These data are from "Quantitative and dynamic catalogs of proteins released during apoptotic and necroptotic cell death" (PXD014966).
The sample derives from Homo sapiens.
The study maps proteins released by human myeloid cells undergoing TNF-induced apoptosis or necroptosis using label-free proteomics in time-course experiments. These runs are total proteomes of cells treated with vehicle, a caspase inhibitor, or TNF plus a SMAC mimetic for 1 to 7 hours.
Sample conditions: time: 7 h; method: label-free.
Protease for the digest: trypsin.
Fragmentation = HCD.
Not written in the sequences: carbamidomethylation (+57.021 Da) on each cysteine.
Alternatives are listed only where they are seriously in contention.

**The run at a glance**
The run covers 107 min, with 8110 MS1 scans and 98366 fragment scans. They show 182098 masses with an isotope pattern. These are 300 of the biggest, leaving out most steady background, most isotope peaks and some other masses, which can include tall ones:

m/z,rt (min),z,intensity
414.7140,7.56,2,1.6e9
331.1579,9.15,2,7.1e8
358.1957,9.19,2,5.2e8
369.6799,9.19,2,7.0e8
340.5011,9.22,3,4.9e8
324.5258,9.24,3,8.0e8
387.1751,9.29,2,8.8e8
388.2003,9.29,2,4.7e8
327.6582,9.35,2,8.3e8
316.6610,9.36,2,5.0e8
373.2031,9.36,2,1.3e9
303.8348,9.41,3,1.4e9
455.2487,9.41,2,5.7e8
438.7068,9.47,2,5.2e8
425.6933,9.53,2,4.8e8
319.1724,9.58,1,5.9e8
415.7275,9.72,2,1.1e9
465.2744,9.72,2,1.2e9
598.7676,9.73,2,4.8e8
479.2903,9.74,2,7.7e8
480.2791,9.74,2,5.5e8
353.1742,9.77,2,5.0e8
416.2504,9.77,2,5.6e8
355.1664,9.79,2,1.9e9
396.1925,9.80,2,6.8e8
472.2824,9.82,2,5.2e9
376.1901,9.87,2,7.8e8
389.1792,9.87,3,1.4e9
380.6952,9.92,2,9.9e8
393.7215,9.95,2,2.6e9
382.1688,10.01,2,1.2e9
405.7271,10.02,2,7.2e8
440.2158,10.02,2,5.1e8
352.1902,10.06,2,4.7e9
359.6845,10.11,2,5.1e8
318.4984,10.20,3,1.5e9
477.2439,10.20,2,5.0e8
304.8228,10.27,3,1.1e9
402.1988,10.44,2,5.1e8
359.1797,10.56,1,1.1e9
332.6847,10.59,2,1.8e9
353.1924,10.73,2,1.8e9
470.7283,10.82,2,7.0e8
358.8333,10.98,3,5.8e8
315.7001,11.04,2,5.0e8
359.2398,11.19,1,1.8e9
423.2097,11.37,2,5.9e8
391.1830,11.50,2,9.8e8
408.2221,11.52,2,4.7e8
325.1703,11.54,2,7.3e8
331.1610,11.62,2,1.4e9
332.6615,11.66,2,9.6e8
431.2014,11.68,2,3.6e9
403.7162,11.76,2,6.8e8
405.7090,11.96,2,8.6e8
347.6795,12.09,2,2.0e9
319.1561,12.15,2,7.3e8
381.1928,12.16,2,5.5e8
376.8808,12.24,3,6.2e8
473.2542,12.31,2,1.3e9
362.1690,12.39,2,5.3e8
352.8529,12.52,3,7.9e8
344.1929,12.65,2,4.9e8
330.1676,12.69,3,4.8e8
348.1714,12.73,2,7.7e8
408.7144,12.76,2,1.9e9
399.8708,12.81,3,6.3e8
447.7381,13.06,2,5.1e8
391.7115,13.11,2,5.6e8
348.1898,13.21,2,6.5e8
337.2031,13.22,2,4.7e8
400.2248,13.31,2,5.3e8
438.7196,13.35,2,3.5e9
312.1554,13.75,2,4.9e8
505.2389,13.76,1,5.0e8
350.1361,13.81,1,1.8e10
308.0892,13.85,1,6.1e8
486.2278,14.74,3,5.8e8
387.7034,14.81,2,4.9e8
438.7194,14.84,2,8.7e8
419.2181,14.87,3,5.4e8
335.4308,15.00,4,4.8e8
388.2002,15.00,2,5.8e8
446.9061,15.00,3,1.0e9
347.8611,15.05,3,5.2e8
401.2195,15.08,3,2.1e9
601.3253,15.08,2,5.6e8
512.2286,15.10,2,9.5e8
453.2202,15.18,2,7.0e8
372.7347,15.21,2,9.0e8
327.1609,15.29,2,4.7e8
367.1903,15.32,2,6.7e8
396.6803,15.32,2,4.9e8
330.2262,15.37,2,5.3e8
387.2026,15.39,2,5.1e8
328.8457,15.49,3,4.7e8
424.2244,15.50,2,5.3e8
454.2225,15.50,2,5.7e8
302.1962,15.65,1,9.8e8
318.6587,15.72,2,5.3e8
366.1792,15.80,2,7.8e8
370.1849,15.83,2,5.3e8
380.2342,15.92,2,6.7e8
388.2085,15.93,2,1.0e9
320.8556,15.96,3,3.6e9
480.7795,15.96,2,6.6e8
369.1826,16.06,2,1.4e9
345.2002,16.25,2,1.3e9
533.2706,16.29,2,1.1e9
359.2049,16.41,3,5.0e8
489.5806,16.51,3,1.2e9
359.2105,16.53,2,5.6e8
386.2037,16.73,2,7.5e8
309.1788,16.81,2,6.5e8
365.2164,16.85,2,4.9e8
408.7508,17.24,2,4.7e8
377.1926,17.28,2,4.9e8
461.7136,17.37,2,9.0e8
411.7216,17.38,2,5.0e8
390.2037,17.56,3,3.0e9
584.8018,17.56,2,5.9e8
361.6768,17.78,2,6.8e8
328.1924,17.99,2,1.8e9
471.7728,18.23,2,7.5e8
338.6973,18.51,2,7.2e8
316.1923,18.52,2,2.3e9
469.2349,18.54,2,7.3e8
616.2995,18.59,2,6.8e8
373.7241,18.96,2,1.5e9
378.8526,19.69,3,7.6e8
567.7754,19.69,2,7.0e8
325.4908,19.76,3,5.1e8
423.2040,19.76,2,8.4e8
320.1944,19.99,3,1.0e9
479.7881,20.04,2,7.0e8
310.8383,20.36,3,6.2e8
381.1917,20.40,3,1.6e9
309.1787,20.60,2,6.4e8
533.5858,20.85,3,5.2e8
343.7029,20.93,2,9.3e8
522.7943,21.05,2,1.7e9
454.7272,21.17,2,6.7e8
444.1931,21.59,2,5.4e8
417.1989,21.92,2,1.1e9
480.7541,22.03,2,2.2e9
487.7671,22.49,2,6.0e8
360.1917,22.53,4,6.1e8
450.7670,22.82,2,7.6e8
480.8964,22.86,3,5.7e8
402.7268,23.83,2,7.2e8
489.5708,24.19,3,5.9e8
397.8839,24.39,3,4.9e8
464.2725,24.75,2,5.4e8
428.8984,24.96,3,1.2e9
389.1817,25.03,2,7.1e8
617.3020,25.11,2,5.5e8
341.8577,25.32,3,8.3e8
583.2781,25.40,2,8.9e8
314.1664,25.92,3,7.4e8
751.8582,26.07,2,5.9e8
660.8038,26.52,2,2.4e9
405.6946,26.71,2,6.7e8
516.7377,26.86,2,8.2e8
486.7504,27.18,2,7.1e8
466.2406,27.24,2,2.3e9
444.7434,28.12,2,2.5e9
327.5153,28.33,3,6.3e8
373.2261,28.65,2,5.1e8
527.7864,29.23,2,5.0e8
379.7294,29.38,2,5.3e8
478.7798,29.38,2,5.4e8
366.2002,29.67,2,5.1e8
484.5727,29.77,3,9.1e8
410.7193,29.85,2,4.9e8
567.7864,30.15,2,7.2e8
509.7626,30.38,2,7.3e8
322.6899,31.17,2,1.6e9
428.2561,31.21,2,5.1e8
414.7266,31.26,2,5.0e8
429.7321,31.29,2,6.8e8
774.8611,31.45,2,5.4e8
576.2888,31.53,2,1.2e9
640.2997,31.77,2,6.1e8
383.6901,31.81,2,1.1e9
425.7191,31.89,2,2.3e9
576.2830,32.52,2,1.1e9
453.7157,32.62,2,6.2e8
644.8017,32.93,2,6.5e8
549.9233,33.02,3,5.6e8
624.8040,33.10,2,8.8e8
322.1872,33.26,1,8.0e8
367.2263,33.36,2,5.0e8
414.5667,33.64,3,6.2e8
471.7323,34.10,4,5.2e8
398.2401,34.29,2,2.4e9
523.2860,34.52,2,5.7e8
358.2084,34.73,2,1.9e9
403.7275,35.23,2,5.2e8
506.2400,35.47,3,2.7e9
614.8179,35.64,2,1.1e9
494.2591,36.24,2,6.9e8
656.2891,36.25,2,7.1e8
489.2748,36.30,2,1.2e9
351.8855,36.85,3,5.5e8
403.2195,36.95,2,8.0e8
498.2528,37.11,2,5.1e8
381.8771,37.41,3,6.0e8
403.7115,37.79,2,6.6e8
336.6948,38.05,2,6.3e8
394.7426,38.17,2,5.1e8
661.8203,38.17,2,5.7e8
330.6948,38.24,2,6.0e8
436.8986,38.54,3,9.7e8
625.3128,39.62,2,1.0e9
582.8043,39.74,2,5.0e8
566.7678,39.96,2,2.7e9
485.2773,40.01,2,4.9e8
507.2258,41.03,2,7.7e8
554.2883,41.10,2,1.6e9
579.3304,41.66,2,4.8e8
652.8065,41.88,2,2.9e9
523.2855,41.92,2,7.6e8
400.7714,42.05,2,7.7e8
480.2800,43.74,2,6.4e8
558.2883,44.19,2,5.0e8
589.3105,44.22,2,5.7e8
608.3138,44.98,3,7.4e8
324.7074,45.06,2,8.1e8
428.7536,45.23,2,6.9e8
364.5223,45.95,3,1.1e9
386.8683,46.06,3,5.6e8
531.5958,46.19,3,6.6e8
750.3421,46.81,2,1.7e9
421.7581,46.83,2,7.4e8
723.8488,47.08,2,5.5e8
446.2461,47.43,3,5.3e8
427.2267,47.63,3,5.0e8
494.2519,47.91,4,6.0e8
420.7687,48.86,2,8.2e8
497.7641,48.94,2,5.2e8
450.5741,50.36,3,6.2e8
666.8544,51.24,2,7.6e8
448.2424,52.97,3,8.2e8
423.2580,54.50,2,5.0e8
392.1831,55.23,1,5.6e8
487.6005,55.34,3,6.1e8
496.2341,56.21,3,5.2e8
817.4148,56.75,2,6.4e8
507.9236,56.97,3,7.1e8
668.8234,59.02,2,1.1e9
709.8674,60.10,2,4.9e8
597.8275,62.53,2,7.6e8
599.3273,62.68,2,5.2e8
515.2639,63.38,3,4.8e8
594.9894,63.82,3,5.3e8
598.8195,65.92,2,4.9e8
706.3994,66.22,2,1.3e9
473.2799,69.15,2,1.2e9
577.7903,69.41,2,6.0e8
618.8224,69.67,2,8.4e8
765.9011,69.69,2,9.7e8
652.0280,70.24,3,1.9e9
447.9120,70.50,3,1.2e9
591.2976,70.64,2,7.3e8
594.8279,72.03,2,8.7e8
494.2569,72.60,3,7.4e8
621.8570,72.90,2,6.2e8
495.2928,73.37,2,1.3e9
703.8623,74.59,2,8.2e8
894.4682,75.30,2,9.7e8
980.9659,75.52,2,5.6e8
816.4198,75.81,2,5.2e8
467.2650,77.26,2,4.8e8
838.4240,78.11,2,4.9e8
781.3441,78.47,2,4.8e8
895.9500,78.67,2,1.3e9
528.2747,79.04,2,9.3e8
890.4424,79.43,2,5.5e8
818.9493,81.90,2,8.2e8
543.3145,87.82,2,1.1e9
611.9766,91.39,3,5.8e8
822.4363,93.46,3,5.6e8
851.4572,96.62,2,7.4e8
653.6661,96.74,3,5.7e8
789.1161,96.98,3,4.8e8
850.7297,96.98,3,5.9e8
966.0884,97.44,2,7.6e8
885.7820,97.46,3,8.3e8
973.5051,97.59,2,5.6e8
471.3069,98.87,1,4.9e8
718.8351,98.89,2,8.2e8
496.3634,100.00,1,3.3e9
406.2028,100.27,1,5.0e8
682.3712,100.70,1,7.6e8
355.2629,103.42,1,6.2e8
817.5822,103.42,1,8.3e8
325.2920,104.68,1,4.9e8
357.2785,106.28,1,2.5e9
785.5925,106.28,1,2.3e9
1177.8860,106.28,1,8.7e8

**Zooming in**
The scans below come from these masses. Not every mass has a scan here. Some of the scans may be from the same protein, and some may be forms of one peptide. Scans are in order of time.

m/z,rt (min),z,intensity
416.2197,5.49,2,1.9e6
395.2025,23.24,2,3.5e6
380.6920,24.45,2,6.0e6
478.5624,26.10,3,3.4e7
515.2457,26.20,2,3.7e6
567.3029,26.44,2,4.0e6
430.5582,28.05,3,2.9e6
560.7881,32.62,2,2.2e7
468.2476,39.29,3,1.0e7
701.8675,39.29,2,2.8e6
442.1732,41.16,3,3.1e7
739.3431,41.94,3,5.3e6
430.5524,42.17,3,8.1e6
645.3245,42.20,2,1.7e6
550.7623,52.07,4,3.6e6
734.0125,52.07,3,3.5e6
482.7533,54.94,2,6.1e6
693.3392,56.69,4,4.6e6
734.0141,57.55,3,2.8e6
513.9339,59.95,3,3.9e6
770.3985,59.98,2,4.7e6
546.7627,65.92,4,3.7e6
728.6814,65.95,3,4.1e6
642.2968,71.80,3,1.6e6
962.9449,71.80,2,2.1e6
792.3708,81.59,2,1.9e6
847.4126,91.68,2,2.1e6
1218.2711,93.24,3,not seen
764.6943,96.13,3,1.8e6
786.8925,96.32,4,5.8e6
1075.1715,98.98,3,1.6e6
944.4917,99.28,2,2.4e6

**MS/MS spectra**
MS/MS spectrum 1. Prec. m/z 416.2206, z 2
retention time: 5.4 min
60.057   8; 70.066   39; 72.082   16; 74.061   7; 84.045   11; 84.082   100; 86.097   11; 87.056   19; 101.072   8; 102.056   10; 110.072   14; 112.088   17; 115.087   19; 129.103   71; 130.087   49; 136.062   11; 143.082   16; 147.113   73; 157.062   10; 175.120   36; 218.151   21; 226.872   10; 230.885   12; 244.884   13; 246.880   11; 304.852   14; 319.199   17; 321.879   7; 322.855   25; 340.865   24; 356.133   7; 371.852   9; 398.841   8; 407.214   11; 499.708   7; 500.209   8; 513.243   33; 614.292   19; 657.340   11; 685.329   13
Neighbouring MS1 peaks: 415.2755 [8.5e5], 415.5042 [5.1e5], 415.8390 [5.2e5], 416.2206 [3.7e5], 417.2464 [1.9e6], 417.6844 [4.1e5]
Putative peptide: RSPGDTAK, highly likely
Labelled peaks: 147.113 (y1) | 218.151 (y2) | 319.199 (y3) | 513.243 (b5) | 614.292 (b6) | 685.329 (b7) | 129.103 (y1-H2O) | 130.087 (y1-NH3) | 407.214 (precursor-H2O²⁺) | 70.066 (Imm-P) | 74.061 (Imm-T) | 84.082 (Imm-K-NH3) | 112.088 (Imm-R-NH3)

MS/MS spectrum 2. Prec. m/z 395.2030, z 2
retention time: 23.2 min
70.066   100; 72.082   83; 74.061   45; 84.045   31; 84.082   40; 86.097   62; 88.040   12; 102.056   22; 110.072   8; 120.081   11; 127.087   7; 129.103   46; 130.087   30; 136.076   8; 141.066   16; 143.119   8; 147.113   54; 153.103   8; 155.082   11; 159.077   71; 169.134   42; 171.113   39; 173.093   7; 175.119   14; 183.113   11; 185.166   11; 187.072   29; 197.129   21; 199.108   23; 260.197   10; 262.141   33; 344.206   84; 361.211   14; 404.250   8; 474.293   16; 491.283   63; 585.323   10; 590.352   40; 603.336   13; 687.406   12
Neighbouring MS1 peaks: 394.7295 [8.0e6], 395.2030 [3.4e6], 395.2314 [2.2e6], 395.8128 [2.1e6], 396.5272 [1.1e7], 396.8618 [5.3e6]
Putative peptide: DAELVDK, almost certain
Labelled peaks: 147.113 (y1) | 262.141 (y2) | 361.211 (y3) | 474.293 (y4) | 603.336 (y5) | 187.072 (b2) | 129.103 (y1-H2O) | 130.087 (y1-NH3) | 585.323 (y5-H2O) | 88.040 (a1) | 159.077 (a2) | 72.082 (Imm-V) | 84.045 (Imm-E-H2O) | 84.082 (Imm-K-NH3) | 86.097 (Imm-L/I) | 102.056 (Imm-E)

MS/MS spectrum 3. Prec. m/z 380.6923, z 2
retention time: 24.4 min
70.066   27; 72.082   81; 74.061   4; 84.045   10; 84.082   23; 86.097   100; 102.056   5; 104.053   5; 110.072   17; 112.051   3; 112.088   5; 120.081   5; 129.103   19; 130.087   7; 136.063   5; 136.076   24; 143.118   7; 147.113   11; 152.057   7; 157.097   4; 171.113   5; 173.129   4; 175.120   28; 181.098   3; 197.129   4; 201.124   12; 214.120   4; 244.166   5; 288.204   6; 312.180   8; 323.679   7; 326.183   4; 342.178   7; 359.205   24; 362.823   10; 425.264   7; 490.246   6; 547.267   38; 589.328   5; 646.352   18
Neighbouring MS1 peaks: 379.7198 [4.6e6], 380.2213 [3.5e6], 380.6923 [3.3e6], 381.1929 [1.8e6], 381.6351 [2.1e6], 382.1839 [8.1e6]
Putative peptide: GGVGMPSR, highly likely
Labelled peaks: 175.120 (y1) | 359.205 (y3) | 490.246 (y4) | 547.267 (y5) | 214.120 (b3) | 342.178 (y3-NH3) | 70.066 (Imm-P) | 72.082 (Imm-V) | 104.053 (Imm-M) | 112.088 (Imm-R-NH3)

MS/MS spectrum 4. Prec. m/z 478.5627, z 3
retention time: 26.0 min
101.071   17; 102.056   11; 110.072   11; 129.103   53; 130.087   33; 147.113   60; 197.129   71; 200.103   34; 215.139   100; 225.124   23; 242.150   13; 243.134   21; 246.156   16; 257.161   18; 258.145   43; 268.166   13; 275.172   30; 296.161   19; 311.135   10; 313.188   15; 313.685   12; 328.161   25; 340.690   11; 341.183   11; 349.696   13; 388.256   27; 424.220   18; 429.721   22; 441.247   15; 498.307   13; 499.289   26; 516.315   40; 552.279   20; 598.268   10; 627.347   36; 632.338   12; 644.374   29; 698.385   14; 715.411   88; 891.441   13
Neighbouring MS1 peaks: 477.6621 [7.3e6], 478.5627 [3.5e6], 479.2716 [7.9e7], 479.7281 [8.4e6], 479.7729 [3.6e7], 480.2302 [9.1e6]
Putative peptide: PDDSKPPVYGACK, more likely than not; or GWPARM[+15.9949]EDSLQK, less likely
More than one peptide fits the precursor and some of the fragments.
Labelled peaks (best match): 147.113 (y1) | 598.268 (y5) | 891.441 (y8) | 129.103 (y1-H2O) | 130.087 (y1-NH3)

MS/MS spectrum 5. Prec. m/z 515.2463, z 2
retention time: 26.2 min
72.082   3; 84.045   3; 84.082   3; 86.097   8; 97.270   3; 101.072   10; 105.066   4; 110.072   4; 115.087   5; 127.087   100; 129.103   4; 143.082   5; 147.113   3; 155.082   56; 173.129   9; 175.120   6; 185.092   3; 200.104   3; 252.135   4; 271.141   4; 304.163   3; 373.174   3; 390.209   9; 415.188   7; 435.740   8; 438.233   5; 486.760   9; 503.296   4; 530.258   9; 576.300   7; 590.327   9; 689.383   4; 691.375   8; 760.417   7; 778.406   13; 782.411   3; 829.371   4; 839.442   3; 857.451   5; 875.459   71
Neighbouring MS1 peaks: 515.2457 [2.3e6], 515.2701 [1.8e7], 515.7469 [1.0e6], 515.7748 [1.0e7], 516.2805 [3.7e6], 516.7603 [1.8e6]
Putative peptide: SIPSDPEER, highly likely
Labelled peaks: 175.120 (y1) | 304.163 (y2) | 530.258 (y4) | 829.371 (y7) | 415.188 (y7²⁺) | 173.129 (a2) | 84.045 (Imm-E-H2O) | 86.097 (Imm-L/I)
Likely interfering peptide: AAQALSVQDK, 2+, precursor 515.78. Ions: 143.082 (b2) | 147.113 (y1) | 271.141 (b3) | 576.300 (y5) | 689.383 (y6) | 760.417 (y7)

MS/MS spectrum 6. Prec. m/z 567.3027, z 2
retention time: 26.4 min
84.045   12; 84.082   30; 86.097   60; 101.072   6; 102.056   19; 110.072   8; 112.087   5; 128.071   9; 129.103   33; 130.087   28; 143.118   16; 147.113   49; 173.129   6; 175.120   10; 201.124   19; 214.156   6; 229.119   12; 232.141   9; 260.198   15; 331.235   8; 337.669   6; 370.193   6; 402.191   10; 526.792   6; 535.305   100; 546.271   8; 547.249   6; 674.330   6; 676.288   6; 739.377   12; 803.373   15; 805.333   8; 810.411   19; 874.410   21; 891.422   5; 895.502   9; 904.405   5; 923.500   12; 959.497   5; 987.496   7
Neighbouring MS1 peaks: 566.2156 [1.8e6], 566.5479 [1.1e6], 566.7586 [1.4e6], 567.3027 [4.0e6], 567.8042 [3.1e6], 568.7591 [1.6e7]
Putative peptide: RM[+15.9949]EIQEAIK, almost certain
Labelled peaks: 147.113 (y1) | 260.198 (y2) | 331.235 (y3) | 546.271 (b4) | 674.330 (b5) | 337.669 (b5²⁺) | 803.373 (b6) | 402.191 (b6²⁺) | 874.410 (b7) | 987.496 (b8) | 129.103 (y1-H2O) | 130.087 (y1-NH3) | 959.497 (y8-H2O) | 739.377 (b6-CH4SO) | 810.411 (b7-CH4SO) | 923.500 (b8-CH4SO) | 535.305 (precursor-CH4SO²⁺) | 84.045 (Imm-E-H2O) | 84.082 (Imm-K-NH3) | 86.097 (Imm-L/I) | 101.072 (Imm-Q) | 102.056 (Imm-E) | 112.087 (Imm-R-NH3)

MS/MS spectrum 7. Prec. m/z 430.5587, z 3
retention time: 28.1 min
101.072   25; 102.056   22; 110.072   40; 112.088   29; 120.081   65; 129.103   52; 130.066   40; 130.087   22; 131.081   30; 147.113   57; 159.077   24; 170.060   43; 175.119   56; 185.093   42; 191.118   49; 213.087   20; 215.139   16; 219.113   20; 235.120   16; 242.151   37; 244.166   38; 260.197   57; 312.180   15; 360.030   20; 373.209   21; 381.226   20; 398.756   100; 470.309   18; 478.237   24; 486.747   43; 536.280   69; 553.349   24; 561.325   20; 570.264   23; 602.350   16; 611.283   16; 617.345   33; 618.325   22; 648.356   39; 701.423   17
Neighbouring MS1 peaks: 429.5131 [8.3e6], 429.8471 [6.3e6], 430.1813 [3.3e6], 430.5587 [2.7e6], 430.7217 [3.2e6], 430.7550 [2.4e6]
Putative peptide: AFVQEAESRPR, about even
Labelled peaks: 175.119 (y1) | 486.747 (y8²⁺) | 536.280 (y9²⁺) | 219.113 (b2) | 478.237 (y8-NH3²⁺) | 191.118 (a2) | 101.072 (Imm-Q) | 102.056 (Imm-E) | 112.088 (Imm-R-NH3) | 120.081 (Imm-F)

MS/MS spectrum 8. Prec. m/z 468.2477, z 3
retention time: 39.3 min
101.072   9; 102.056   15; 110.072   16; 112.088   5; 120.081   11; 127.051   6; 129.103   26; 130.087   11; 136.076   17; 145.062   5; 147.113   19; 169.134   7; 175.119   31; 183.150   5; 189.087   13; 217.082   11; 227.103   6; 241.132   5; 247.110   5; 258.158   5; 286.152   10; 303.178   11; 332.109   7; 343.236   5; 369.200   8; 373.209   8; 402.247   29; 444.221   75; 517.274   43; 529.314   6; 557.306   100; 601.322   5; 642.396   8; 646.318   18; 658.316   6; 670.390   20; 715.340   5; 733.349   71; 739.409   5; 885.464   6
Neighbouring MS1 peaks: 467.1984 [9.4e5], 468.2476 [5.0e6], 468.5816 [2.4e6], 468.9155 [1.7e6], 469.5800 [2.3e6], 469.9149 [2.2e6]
Putative peptide: TRADLISEDVQR, almost certain
Labelled peaks: 175.119 (y1) | 303.178 (y2) | 402.247 (y3) | 517.274 (y4) | 646.318 (y5) | 733.349 (y6) | 258.158 (b2) | 444.221 (b4) | 557.306 (b5) | 670.390 (b6) | 286.152 (y2-NH3) | 715.340 (y6-H2O) | 241.132 (b2-NH3) | 739.409 (b7-H2O) | 529.314 (a5) | 642.396 (a6) | 189.087 (internal SE-CO) | 217.082 (internal SE) | 332.109 (internal SED) | 101.072 (Imm-Q) | 102.056 (Imm-E) | 112.088 (Imm-R-NH3)

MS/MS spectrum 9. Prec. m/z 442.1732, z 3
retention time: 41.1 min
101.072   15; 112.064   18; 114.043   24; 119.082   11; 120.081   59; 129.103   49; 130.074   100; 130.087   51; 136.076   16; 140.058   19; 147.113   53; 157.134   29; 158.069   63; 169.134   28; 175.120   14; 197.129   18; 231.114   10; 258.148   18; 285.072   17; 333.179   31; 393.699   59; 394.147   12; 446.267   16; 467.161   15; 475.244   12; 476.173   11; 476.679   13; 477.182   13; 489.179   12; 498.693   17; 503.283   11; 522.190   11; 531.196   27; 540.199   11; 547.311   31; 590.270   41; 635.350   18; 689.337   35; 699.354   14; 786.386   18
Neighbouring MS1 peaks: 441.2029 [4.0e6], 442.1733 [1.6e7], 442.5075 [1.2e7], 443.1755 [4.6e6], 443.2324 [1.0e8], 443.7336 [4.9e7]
Putative peptide: no reliable match

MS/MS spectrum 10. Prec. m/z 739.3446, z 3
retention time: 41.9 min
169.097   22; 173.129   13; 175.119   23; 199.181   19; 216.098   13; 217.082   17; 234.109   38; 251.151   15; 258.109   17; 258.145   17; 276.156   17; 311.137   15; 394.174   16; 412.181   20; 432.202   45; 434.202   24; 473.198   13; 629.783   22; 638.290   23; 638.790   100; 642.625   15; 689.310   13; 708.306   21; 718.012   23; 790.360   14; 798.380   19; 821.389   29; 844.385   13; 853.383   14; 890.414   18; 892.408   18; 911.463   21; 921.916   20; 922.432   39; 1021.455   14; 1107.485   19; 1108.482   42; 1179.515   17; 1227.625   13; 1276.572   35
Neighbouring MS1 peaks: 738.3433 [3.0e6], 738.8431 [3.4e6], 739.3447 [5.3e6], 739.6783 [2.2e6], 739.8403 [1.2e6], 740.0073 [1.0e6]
Putative peptide: LLM[+15.9949]HLEEM[+15.9949]QHTISTDEEK, highly likely
Labelled peaks: 276.156 (y2) | 311.137 (y5²⁺) | 708.306 (y6) | 821.389 (y7) | 922.432 (y8) | 853.383 (y14²⁺) | 921.916 (y15²⁺) | 798.380 (b13²⁺) | 258.145 (y2-H2O) | 844.385 (y14-H2O²⁺) | 1276.572 (b10-H2O) | 638.790 (b10-H2O²⁺) | 689.310 (b11-H2O²⁺) | 199.181 (a2) | 718.012 (precursor-CH4SO³⁺) | 217.082 (internal TD) | 251.151 (internal HL)

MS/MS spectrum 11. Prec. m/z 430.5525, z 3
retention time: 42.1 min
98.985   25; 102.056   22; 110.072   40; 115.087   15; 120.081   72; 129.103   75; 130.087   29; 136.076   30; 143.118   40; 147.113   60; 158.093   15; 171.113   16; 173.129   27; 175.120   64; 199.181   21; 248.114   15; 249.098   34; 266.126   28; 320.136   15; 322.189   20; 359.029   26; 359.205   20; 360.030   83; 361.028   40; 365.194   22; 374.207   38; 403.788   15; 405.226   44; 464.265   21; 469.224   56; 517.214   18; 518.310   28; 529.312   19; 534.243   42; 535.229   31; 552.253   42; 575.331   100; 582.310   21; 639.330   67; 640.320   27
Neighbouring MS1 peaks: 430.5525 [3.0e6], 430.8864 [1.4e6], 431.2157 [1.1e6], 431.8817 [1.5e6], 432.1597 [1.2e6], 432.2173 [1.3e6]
Putative peptide: QHATNVGIM[+15.9949]FR, almost certain
Labelled peaks: 175.120 (y1) | 322.189 (y2) | 469.224 (y3) | 582.310 (y4) | 639.330 (y5) | 266.126 (b2) | 552.253 (b5) | 158.093 (y1-NH3) | 405.226 (y3-CH4SO) | 518.310 (y4-CH4SO) | 575.331 (y5-CH4SO) | 248.114 (b2-H2O) | 249.098 (b2-NH3) | 320.136 (b3-NH3) | 534.243 (b5-H2O) | 535.229 (b5-NH3) | 110.072 (Imm-H) | 120.081 (Imm-F)

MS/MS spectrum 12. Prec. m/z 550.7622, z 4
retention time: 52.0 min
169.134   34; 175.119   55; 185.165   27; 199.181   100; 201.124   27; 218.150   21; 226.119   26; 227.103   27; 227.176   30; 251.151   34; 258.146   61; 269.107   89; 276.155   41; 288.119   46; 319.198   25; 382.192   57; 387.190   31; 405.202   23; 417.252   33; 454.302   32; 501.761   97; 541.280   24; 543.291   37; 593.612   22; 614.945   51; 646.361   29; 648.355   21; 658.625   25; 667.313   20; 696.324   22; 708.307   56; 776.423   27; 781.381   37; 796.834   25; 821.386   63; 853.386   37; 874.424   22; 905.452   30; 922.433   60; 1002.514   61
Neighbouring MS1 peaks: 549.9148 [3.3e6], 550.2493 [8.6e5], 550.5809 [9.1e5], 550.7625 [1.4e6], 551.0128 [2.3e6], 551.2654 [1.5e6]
Against scan 10, the neutral mass is about 15.99 Da lighter. The peaks in common include that scan's y2, y6, y7, y8 and y14²⁺.
Putative peptide: LLMHLEEM[+15.9949]QHTISTDEEK, highly likely
Labelled peaks: 276.155 (y2) | 405.202 (y3) | 708.307 (y6) | 821.386 (y7) | 922.433 (y8) | 796.834 (y13²⁺) | 853.386 (y14²⁺) | 614.945 (y15³⁺) | 658.625 (y16³⁺) | 696.324 (y17³⁺) | 227.176 (b2) | 258.146 (y2-H2O) | 387.190 (y3-H2O) | 781.381 (b13-H2O²⁺) | 199.181 (a2) | 201.124 (internal IS) | 251.151 (internal HL) | 269.107 (internal MH) | 382.192 (internal LMH)

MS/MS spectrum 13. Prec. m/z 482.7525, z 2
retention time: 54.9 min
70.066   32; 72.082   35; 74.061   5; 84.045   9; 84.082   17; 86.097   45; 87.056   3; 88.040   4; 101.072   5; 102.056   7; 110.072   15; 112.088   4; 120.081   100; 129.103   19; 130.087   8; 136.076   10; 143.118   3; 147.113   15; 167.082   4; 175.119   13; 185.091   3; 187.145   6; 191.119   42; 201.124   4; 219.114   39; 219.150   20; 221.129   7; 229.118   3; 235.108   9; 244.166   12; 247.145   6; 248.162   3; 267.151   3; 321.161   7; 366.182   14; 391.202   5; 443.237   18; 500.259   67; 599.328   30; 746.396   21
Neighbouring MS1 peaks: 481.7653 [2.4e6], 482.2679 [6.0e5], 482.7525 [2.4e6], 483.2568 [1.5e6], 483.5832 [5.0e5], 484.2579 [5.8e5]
Putative peptide: AFFVGPGNR, almost certain
Labelled peaks: 175.119 (y1) | 443.237 (y4) | 500.259 (y5) | 599.328 (y6) | 746.396 (y7) | 219.114 (b2) | 366.182 (b3) | 191.119 (a2) | 219.150 (internal FV-CO) | 247.145 (internal FV) | 70.066 (Imm-P) | 72.082 (Imm-V) | 87.056 (Imm-N) | 112.088 (Imm-R-NH3) | 120.081 (Imm-F)

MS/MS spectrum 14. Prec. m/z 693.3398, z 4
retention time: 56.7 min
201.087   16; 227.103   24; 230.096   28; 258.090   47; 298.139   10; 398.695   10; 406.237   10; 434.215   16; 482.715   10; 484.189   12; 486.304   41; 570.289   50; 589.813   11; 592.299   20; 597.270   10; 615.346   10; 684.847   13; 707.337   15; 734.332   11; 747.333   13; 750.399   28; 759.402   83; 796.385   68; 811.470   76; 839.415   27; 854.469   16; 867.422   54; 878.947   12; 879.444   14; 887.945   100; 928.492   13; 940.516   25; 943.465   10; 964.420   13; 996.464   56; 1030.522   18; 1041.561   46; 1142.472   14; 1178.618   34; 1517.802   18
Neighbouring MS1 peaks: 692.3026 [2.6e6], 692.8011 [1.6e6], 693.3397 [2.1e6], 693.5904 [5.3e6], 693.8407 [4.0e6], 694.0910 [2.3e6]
Putative peptide: KPEASGPEAEPCPELHTEPVEPLTR, almost certain
Labelled peaks: 486.304 (y4) | 615.346 (y5) | 811.470 (y7) | 406.237 (y7²⁺) | 940.516 (y8) | 1041.561 (y9) | 1178.618 (y10) | 589.813 (y10²⁺) | 1517.802 (y13) | 759.402 (y13²⁺) | 839.415 (y14²⁺) | 887.945 (y15²⁺) | 592.299 (y15³⁺) | 570.289 (b6) | 796.385 (b8) | 398.695 (b8²⁺) | 867.422 (b9) | 434.215 (b9²⁺) | 996.464 (b10) | 750.399 (y13-H2O²⁺) | 878.947 (y15-H2O²⁺) | 943.465 (y16-H2O²⁺) | 201.087 (internal EA) | 227.103 (internal PE) | 230.096 (internal PC-CO) | 258.090 (internal PC) | 298.139 (internal PEA) | 484.189 (internal EPCP) | 597.270 (internal PCPEL) | 707.337 (internal PELHTE) | 734.332 (internal PCPELH) | 879.444 (y15-H2O²⁺+i)

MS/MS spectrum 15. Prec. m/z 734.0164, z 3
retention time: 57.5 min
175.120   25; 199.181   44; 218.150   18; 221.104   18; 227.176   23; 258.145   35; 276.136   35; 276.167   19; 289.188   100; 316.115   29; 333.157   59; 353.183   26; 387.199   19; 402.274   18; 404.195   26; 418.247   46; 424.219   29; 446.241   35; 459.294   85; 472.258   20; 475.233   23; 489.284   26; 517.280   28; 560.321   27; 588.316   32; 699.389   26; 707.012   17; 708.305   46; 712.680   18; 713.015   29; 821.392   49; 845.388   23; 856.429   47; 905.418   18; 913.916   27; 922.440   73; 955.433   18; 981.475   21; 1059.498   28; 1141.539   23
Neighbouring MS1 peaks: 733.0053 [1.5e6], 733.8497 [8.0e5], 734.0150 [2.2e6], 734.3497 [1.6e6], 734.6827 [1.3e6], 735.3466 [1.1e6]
The same neutral mass as scan 12, at another charge, but 5 min later. A modification may sit on another residue here, which would move the fragments between the two sites. Recurring here: scan 12's b2, y6, y7 and y8.
Putative peptide: LLM[+15.9949]HLEEMQHTISTDEEK, highly likely
Labelled peaks: 708.305 (y6) | 821.392 (y7) | 922.440 (y8) | 1059.498 (y9) | 845.388 (y14²⁺) | 913.916 (y15²⁺) | 227.176 (b2) | 1141.539 (b9) | 258.145 (y2-H2O) | 905.418 (y8-NH3) | 199.181 (a2) | 712.680 (precursor-CH4SO³⁺) | 713.015 (precursor-CH4SO³⁺+i)

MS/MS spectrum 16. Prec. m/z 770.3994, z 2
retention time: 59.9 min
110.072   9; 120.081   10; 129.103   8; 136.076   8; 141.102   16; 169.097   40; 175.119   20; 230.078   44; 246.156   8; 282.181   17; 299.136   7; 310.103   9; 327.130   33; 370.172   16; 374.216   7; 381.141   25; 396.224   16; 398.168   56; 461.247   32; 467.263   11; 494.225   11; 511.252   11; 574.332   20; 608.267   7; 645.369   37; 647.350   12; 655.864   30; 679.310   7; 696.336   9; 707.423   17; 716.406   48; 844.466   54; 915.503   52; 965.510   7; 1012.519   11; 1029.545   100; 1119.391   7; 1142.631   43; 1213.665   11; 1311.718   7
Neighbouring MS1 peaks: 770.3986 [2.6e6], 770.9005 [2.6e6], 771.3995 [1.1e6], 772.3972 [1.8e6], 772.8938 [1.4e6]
Putative peptide: DNPALNAQAALSQAR, almost certain
Labelled peaks: 175.119 (y1) | 246.156 (y2) | 374.216 (y3) | 461.247 (y4) | 574.332 (y5) | 645.369 (y6) | 716.406 (y7) | 844.466 (y8) | 915.503 (y9) | 1029.545 (y10) | 1142.631 (y11) | 1213.665 (y12) | 655.864 (y13²⁺) | 230.078 (b2) | 327.130 (b3) | 398.168 (b4) | 511.252 (b5) | 696.336 (b7) | 1012.519 (y10-NH3) | 647.350 (y13-NH3²⁺) | 310.103 (b3-NH3) | 381.141 (b4-NH3) | 494.225 (b5-NH3) | 608.267 (b6-NH3) | 679.310 (b7-NH3) | 299.136 (a3) | 370.172 (a4) | 141.102 (internal PA-CO) | 169.097 (internal PA) | 282.181 (internal PAL) | 396.224 (internal NPAL) | 467.263 (internal PALNA)

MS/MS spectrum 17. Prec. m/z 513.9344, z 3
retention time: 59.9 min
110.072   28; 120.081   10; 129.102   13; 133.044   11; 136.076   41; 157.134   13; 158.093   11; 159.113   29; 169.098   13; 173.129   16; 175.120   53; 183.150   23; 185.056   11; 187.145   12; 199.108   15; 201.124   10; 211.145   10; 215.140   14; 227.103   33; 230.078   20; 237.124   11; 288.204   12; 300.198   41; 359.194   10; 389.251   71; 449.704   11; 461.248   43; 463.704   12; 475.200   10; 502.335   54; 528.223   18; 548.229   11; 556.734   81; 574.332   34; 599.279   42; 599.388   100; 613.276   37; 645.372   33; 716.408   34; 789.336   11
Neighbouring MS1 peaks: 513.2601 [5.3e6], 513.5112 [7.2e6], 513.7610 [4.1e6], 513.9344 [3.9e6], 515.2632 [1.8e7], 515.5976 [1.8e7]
The same neutral mass as scan 16, at another charge and at about the same time. The peaks in common include scan 16's b2, y1, y4, y5, y6 and y7.
Putative peptide: DNPALNAQAALSQAR, highly likely
Labelled peaks: 175.120 (y1) | 461.248 (y4) | 574.332 (y5) | 645.372 (y6) | 716.408 (y7) | 230.078 (b2) | 158.093 (y1-NH3)

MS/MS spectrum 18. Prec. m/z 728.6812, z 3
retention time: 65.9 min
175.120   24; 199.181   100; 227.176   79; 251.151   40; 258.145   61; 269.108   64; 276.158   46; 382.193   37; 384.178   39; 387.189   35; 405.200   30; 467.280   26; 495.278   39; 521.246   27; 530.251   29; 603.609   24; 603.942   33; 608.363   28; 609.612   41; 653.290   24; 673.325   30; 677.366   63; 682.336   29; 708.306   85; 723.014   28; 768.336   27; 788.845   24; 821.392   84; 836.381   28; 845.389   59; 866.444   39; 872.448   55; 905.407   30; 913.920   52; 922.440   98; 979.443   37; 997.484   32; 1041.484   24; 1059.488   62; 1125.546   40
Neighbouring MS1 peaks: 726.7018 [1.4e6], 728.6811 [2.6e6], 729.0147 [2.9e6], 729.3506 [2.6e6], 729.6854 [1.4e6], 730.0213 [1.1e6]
Against scan 12, the neutral mass is about 16.00 Da lighter. Shared peaks include that scan's b2, y2, y3, y6, y7 and y8. Shifted by that mass, divided by the ion's charge: that scan's y13²⁺ to 788.845, y14²⁺ to 845.389, y15³⁺ to 609.612.
Putative peptide: LLMHLEEMQHTISTDEEK, almost certain
Labelled peaks: 276.158 (y2) | 405.200 (y3) | 708.306 (y6) | 821.392 (y7) | 922.440 (y8) | 1059.488 (y9) | 530.251 (y9²⁺) | 788.845 (y13²⁺) | 845.389 (y14²⁺) | 913.920 (y15²⁺) | 609.612 (y15³⁺) | 979.443 (y16²⁺) | 227.176 (b2) | 495.278 (b4) | 608.363 (b5) | 866.444 (b7) | 997.484 (b8) | 1125.546 (b9) | 682.336 (b11²⁺) | 258.145 (y2-H2O) | 387.189 (y3-H2O) | 905.407 (y8-NH3) | 1041.484 (y9-H2O) | 521.246 (y9-H2O²⁺) | 836.381 (y14-H2O²⁺) | 673.325 (b11-H2O²⁺) | 199.181 (a2) | 467.280 (a4) | 723.014 (precursor-NH3³⁺) | 251.151 (internal HL) | 269.108 (internal MH) | 382.193 (internal LMH)

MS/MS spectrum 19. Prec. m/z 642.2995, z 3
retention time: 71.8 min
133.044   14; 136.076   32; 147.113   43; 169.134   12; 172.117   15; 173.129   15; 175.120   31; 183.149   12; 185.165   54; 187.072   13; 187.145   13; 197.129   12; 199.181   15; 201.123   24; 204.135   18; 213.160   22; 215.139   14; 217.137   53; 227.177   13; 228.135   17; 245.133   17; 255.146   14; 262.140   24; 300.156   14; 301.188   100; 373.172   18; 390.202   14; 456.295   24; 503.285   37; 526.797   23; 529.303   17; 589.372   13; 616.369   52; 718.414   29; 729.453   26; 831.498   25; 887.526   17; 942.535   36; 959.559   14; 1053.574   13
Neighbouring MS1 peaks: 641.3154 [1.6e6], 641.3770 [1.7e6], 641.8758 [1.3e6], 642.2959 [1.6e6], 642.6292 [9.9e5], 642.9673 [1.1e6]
Putative peptide: MLGETCADCGTILLQDK, almost certain
Labelled peaks: 147.113 (y1) | 262.140 (y2) | 390.202 (y3) | 503.285 (y4) | 616.369 (y5) | 729.453 (y6) | 887.526 (y8) | 245.133 (b2) | 373.172 (y3-NH3) | 217.137 (a2) | 300.156 (internal LGE) | 133.044 (Imm-C(cam))
Likely interfering peptide: EPVQLETLSIR, 2+, precursor 642.86. Ions: 175.120 (y1) | 589.372 (y5) | 718.414 (y6) | 831.498 (y7) | 959.559 (y8)

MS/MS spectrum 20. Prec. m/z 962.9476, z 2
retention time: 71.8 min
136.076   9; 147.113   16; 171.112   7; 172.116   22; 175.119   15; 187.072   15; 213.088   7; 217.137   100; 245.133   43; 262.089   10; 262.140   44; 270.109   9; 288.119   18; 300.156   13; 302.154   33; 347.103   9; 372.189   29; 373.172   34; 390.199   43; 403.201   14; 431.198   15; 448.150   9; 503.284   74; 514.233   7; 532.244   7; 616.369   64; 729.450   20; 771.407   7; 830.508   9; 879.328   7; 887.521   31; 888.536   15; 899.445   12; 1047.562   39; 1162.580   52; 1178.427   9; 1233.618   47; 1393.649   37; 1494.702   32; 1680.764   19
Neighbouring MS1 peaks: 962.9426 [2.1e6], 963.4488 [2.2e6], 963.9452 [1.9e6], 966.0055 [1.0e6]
The same neutral mass as scan 19, at another charge and at about the same time. The peaks in common include scan 19's b2, y1, y2, y3, y4, y5, y6 and y8.
Putative peptide: MLGETCADCGTILLQDK, almost certain
Labelled peaks: 147.113 (y1) | 262.140 (y2) | 390.199 (y3) | 503.284 (y4) | 616.369 (y5) | 729.450 (y6) | 830.508 (y7) | 887.521 (y8) | 1047.562 (y9) | 1162.580 (y10) | 1233.618 (y11) | 1393.649 (y12) | 1494.702 (y13) | 1680.764 (y15) | 245.133 (b2) | 302.154 (b3) | 431.198 (b4) | 532.244 (b5) | 372.189 (y3-H2O) | 373.172 (y3-NH3) | 514.233 (b5-H2O) | 1178.427 (b11-H2O) | 217.137 (a2) | 403.201 (a4) | 171.112 (internal LG) | 187.072 (internal GE) | 270.109 (internal GET-H2O) | 288.119 (internal GET) | 300.156 (internal LGE) | 347.103 (internal CAD) | 448.150 (internal GETC)

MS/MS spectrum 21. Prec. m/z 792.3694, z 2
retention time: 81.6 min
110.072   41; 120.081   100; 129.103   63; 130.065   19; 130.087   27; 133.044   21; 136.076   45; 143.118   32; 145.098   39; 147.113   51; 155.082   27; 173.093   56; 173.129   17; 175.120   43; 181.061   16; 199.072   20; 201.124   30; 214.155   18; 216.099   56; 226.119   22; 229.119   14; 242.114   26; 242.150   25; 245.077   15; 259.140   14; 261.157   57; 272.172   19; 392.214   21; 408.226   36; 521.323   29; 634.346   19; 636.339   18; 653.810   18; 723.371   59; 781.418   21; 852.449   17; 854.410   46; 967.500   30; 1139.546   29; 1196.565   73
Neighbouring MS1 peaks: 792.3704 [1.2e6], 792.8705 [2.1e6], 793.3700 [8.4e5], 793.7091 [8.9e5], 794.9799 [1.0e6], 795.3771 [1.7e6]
Putative peptide: unassigned

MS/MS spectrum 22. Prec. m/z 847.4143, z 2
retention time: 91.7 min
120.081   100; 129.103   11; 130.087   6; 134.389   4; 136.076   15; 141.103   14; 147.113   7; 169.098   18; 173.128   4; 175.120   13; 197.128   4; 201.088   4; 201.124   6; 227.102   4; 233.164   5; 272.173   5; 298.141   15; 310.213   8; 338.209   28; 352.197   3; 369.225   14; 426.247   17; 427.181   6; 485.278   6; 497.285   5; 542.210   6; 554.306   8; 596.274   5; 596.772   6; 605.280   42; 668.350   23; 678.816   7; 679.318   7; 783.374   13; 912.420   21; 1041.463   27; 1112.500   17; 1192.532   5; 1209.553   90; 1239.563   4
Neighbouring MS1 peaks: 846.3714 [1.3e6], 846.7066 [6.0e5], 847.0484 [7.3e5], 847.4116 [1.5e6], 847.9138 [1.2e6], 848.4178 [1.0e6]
Putative peptide: [-17.0265]-QLLFPAEEDNGAGPPR, almost certain
Labelled peaks: 175.120 (y1) | 272.173 (y2) | 369.225 (y3) | 426.247 (y4) | 497.285 (y5) | 554.306 (y6) | 668.350 (y7) | 783.374 (y8) | 912.420 (y9) | 1041.463 (y10) | 1112.500 (y11) | 1209.553 (y12) | 605.280 (y12²⁺) | 678.816 (y13²⁺) | 338.209 (b3) | 485.278 (b4) | 352.197 (y3-NH3) | 1192.532 (y12-NH3) | 596.274 (y12-H2O²⁺) | 596.772 (y12-NH3²⁺) | 197.128 (a2) | 310.213 (a3) | 141.103 (internal PA-CO) | 169.098 (internal PA) | 201.088 (internal AE) | 298.141 (internal PAE) | 427.181 (internal PAEE) | 542.210 (internal PAEED) | 120.081 (Imm-F) | 679.318 (y13²⁺+i)

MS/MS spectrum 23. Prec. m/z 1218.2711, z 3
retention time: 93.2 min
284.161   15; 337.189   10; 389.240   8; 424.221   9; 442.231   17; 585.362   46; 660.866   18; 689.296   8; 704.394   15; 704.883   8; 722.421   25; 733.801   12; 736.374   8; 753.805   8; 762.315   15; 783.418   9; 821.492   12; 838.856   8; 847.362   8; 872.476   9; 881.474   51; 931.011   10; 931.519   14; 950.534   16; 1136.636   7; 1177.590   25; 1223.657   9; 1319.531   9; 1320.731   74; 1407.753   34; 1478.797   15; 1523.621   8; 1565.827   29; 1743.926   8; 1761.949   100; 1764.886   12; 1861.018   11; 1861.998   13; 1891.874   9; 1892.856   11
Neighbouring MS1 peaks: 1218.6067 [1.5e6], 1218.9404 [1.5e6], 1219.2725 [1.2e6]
Putative peptide: no reliable match

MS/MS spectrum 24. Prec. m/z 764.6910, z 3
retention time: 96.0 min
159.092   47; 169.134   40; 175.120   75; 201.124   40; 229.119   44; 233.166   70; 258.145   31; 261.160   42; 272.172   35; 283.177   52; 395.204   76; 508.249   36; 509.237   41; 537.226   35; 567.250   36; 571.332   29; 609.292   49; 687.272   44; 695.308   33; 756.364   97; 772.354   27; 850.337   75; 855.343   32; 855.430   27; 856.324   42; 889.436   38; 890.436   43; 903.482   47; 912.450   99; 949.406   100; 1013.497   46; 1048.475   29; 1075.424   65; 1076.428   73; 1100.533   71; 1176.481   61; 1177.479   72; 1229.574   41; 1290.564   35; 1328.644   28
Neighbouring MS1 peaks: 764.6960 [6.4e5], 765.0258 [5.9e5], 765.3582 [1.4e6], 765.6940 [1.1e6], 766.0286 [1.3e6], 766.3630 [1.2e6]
Putative peptide: FLLDGDEVIITGYCQGDGYR isolated at M+1, highly likely
Labelled peaks: 175.120 (y1) | 395.204 (y3) | 567.250 (y5) | 695.308 (y6) | 855.343 (y7) | 1075.424 (y9) | 1176.481 (y10) | 261.160 (b2) | 889.436 (b8) | 772.354 (b7-H2O) | 233.166 (a2) | 890.436 (b8+i) | 1076.428 (y9+i) | 1177.479 (y10+i)

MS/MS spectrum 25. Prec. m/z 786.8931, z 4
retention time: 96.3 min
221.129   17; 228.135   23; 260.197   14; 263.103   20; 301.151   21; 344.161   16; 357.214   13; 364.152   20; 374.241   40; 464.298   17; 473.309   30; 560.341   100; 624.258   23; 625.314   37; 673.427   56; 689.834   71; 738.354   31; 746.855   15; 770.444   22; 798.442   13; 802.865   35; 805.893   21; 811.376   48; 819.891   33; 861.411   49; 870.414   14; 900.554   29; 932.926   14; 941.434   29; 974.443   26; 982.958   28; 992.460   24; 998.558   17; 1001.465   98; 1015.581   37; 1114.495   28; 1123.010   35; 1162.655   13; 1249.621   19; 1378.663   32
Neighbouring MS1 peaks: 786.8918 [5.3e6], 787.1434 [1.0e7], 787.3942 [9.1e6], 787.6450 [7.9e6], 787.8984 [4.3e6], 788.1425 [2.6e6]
Putative peptide: QDPRPLPYLCHDEPYTFDINLSVNLK, highly likely
Labelled peaks: 260.197 (y2) | 374.241 (y3) | 473.309 (y4) | 560.341 (y5) | 673.427 (y6) | 900.554 (y8) | 1015.581 (y9) | 1162.655 (y10) | 746.855 (b12²⁺) | 811.376 (b13²⁺) | 941.434 (b15²⁺) | 1123.010 (b18²⁺) | 357.214 (y3-NH3) | 770.444 (y7-NH3) | 998.558 (y9-NH3) | 802.865 (b13-NH3²⁺) | 932.926 (b15-NH3²⁺) | 982.958 (b16-H2O²⁺) | 1114.495 (b18-NH3²⁺) | 228.135 (internal IN) | 263.103 (internal FD) | 301.151 (internal SVN) | 364.152 (internal TFD) | 464.298 (internal PRPL)

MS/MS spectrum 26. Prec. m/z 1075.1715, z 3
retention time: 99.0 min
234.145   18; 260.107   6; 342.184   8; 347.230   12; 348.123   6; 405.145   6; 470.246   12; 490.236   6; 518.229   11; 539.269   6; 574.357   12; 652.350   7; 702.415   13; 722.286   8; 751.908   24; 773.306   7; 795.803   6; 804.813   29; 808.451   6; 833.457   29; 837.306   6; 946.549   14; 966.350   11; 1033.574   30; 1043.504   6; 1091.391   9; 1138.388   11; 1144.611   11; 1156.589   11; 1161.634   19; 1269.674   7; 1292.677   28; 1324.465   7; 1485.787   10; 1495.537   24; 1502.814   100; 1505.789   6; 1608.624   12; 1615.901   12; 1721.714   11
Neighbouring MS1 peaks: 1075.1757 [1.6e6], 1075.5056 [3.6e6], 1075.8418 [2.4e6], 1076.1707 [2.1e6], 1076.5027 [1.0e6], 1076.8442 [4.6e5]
Putative peptide: AM[+15.9949]EGLGM[+15.9949]DEGDGEGNILPIMQSIMQNLLSK, almost certain
Labelled peaks: 234.145 (y2) | 347.230 (y3) | 574.357 (y5) | 702.415 (y6) | 833.457 (y7) | 946.549 (y8) | 1033.574 (y9) | 1161.634 (y10) | 1292.677 (y11) | 1502.814 (y13) | 751.908 (y13²⁺) | 1615.901 (y14) | 808.451 (y14²⁺) | 348.123 (b3) | 405.145 (b4) | 518.229 (b5) | 722.286 (b7) | 837.306 (b8) | 966.350 (b9) | 1324.465 (b13) | 1495.537 (b15) | 1608.624 (b16) | 1721.714 (b17) | 1144.611 (y10-NH3) | 1485.787 (y13-NH3) | 490.236 (a5) | 260.107 (internal MQ) | 342.184 (internal PIM) | 470.246 (internal PIMQ)

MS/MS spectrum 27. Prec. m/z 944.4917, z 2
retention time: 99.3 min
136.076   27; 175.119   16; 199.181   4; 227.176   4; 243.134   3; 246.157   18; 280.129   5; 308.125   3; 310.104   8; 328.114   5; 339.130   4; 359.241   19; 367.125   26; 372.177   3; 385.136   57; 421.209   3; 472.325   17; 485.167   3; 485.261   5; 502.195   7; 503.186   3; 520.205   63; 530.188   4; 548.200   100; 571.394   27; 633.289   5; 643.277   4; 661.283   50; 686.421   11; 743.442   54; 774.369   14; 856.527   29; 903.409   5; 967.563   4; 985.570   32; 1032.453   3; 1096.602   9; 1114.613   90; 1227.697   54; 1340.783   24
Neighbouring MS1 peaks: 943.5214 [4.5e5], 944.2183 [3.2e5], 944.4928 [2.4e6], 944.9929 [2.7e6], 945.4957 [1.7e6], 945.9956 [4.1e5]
Putative peptide: [-17.0265]-QESGYLIEEIGDVLLAR, almost certain
Labelled peaks: 175.119 (y1) | 246.157 (y2) | 359.241 (y3) | 472.325 (y4) | 571.394 (y5) | 686.421 (y6) | 743.442 (y7) | 856.527 (y8) | 985.570 (y9) | 1114.613 (y10) | 1227.697 (y11) | 1340.783 (y12) | 328.114 (b3) | 385.136 (b4) | 548.200 (b5) | 661.283 (b6) | 774.369 (b7) | 903.409 (b8) | 1032.453 (b9) | 967.563 (y9-H2O) | 1096.602 (y10-H2O) | 310.104 (b3-H2O) | 367.125 (b4-H2O) | 530.188 (b5-H2O) | 643.277 (b6-H2O) | 520.205 (a5) | 633.289 (a6) | 199.181 (internal LI-CO) | 227.176 (internal LI) | 243.134 (internal IE) | 308.125 (internal SGY) | 372.177 (internal IEE) | 421.209 (internal SGYL) | 485.261 (internal LIEE) | 136.076 (Imm-Y)

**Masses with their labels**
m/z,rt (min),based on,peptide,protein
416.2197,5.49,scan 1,RSPGDTAK,PEX19
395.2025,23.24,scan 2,DAELVDK,CHD1 (or a close relative)
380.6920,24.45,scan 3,GGVGMPSR,ARHGEF1
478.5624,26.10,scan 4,PDDSKPPVYGACK (uncertain),"FAH, if the peptide is right"
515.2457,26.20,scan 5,SIPSDPEER,CHD1
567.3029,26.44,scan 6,RM[+15.9949]EIQEAIK,SMARCD2
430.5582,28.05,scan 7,AFVQEAESRPR (uncertain),"ARHGEF1, if the peptide is right"
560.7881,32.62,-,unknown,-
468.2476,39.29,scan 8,TRADLISEDVQR,ARHGEF1
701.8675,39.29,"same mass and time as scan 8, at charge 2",TRADLISEDVQR,ARHGEF1
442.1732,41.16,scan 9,unknown,-
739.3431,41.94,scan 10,LLM[+15.9949]HLEEM[+15.9949]QHTISTDEEK,ARHGEF1
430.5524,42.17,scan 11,QHATNVGIM[+15.9949]FR,FAH
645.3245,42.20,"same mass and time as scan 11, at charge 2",QHATNVGIM[+15.9949]FR,FAH
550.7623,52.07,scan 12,LLMHLEEM[+15.9949]QHTISTDEEK,ARHGEF1
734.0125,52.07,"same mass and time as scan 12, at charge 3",LLMHLEEM[+15.9949]QHTISTDEEK,ARHGEF1
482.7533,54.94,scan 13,AFFVGPGNR,FAH
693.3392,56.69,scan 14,KPEASGPEAEPCPELHTEPVEPLTR,WDR91
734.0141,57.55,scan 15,LLM[+15.9949]HLEEMQHTISTDEEK,ARHGEF1
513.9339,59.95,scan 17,DNPALNAQAALSQAR,ZNRD2
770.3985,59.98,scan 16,DNPALNAQAALSQAR,ZNRD2
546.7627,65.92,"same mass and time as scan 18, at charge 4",LLMHLEEMQHTISTDEEK,ARHGEF1
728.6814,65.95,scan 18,LLMHLEEMQHTISTDEEK,ARHGEF1
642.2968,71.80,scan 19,MLGETCADCGTILLQDK,ZNRD2
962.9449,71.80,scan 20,MLGETCADCGTILLQDK,ZNRD2
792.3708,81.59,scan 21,unknown,-
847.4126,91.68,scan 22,[-17.0265]-QLLFPAEEDNGAGPPR,ARHGEF1
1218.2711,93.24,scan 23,unknown,-
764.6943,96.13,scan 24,FLLDGDEVIITGYCQGDGYR isolated at M+1,FAH
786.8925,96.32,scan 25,QDPRPLPYLCHDEPYTFDINLSVNLK,FAH
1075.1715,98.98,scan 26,AM[+15.9949]EGLGM[+15.9949]DEGDGEGNILPIMQSIMQNLLSK,PEX19
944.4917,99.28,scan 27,[-17.0265]-QESGYLIEEIGDVLLAR,ARHGEF1

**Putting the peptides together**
- Scans 1 and 26: 2 peptides of Peroxisomal biogenesis factor 19 (PEX19, P40855). These scans cover residues 53-60 and 156-185 of its 299 residues.
- Scans 2 and 5: 2 peptides of Chromodomain-helicase-DNA-binding protein 1 (CHD1, O14646). These scans cover residues 1154-1160 and 1227-1235 of its 1710 residues. 1 of the peptides could also come from a close relative.
- Scans 3, 8, 10, 12, 15, 18, 22 and 27: 5 peptides of Rho guanine nucleotide exchange factor 1 (ARHGEF1, Q92888). These scans cover residues 125-136, 197-214, 303-310, 483-499 and 836-851 of its 912 residues. Scan 7 may belong here too.
- Scans 11, 13, 24 and 25: 4 peptides of Fumarylacetoacetase (FAH, P16930). These scans cover residues 132-142, 203-211, 279-304 and 383-402 of its 419 residues. Scan 4 may belong here too.
- Scans 16, 17, 19 and 20: 2 peptides of Protein ZNRD2 (ZNRD2, O60232). These scans cover residues 48-64 and 83-97 of its 199 residues.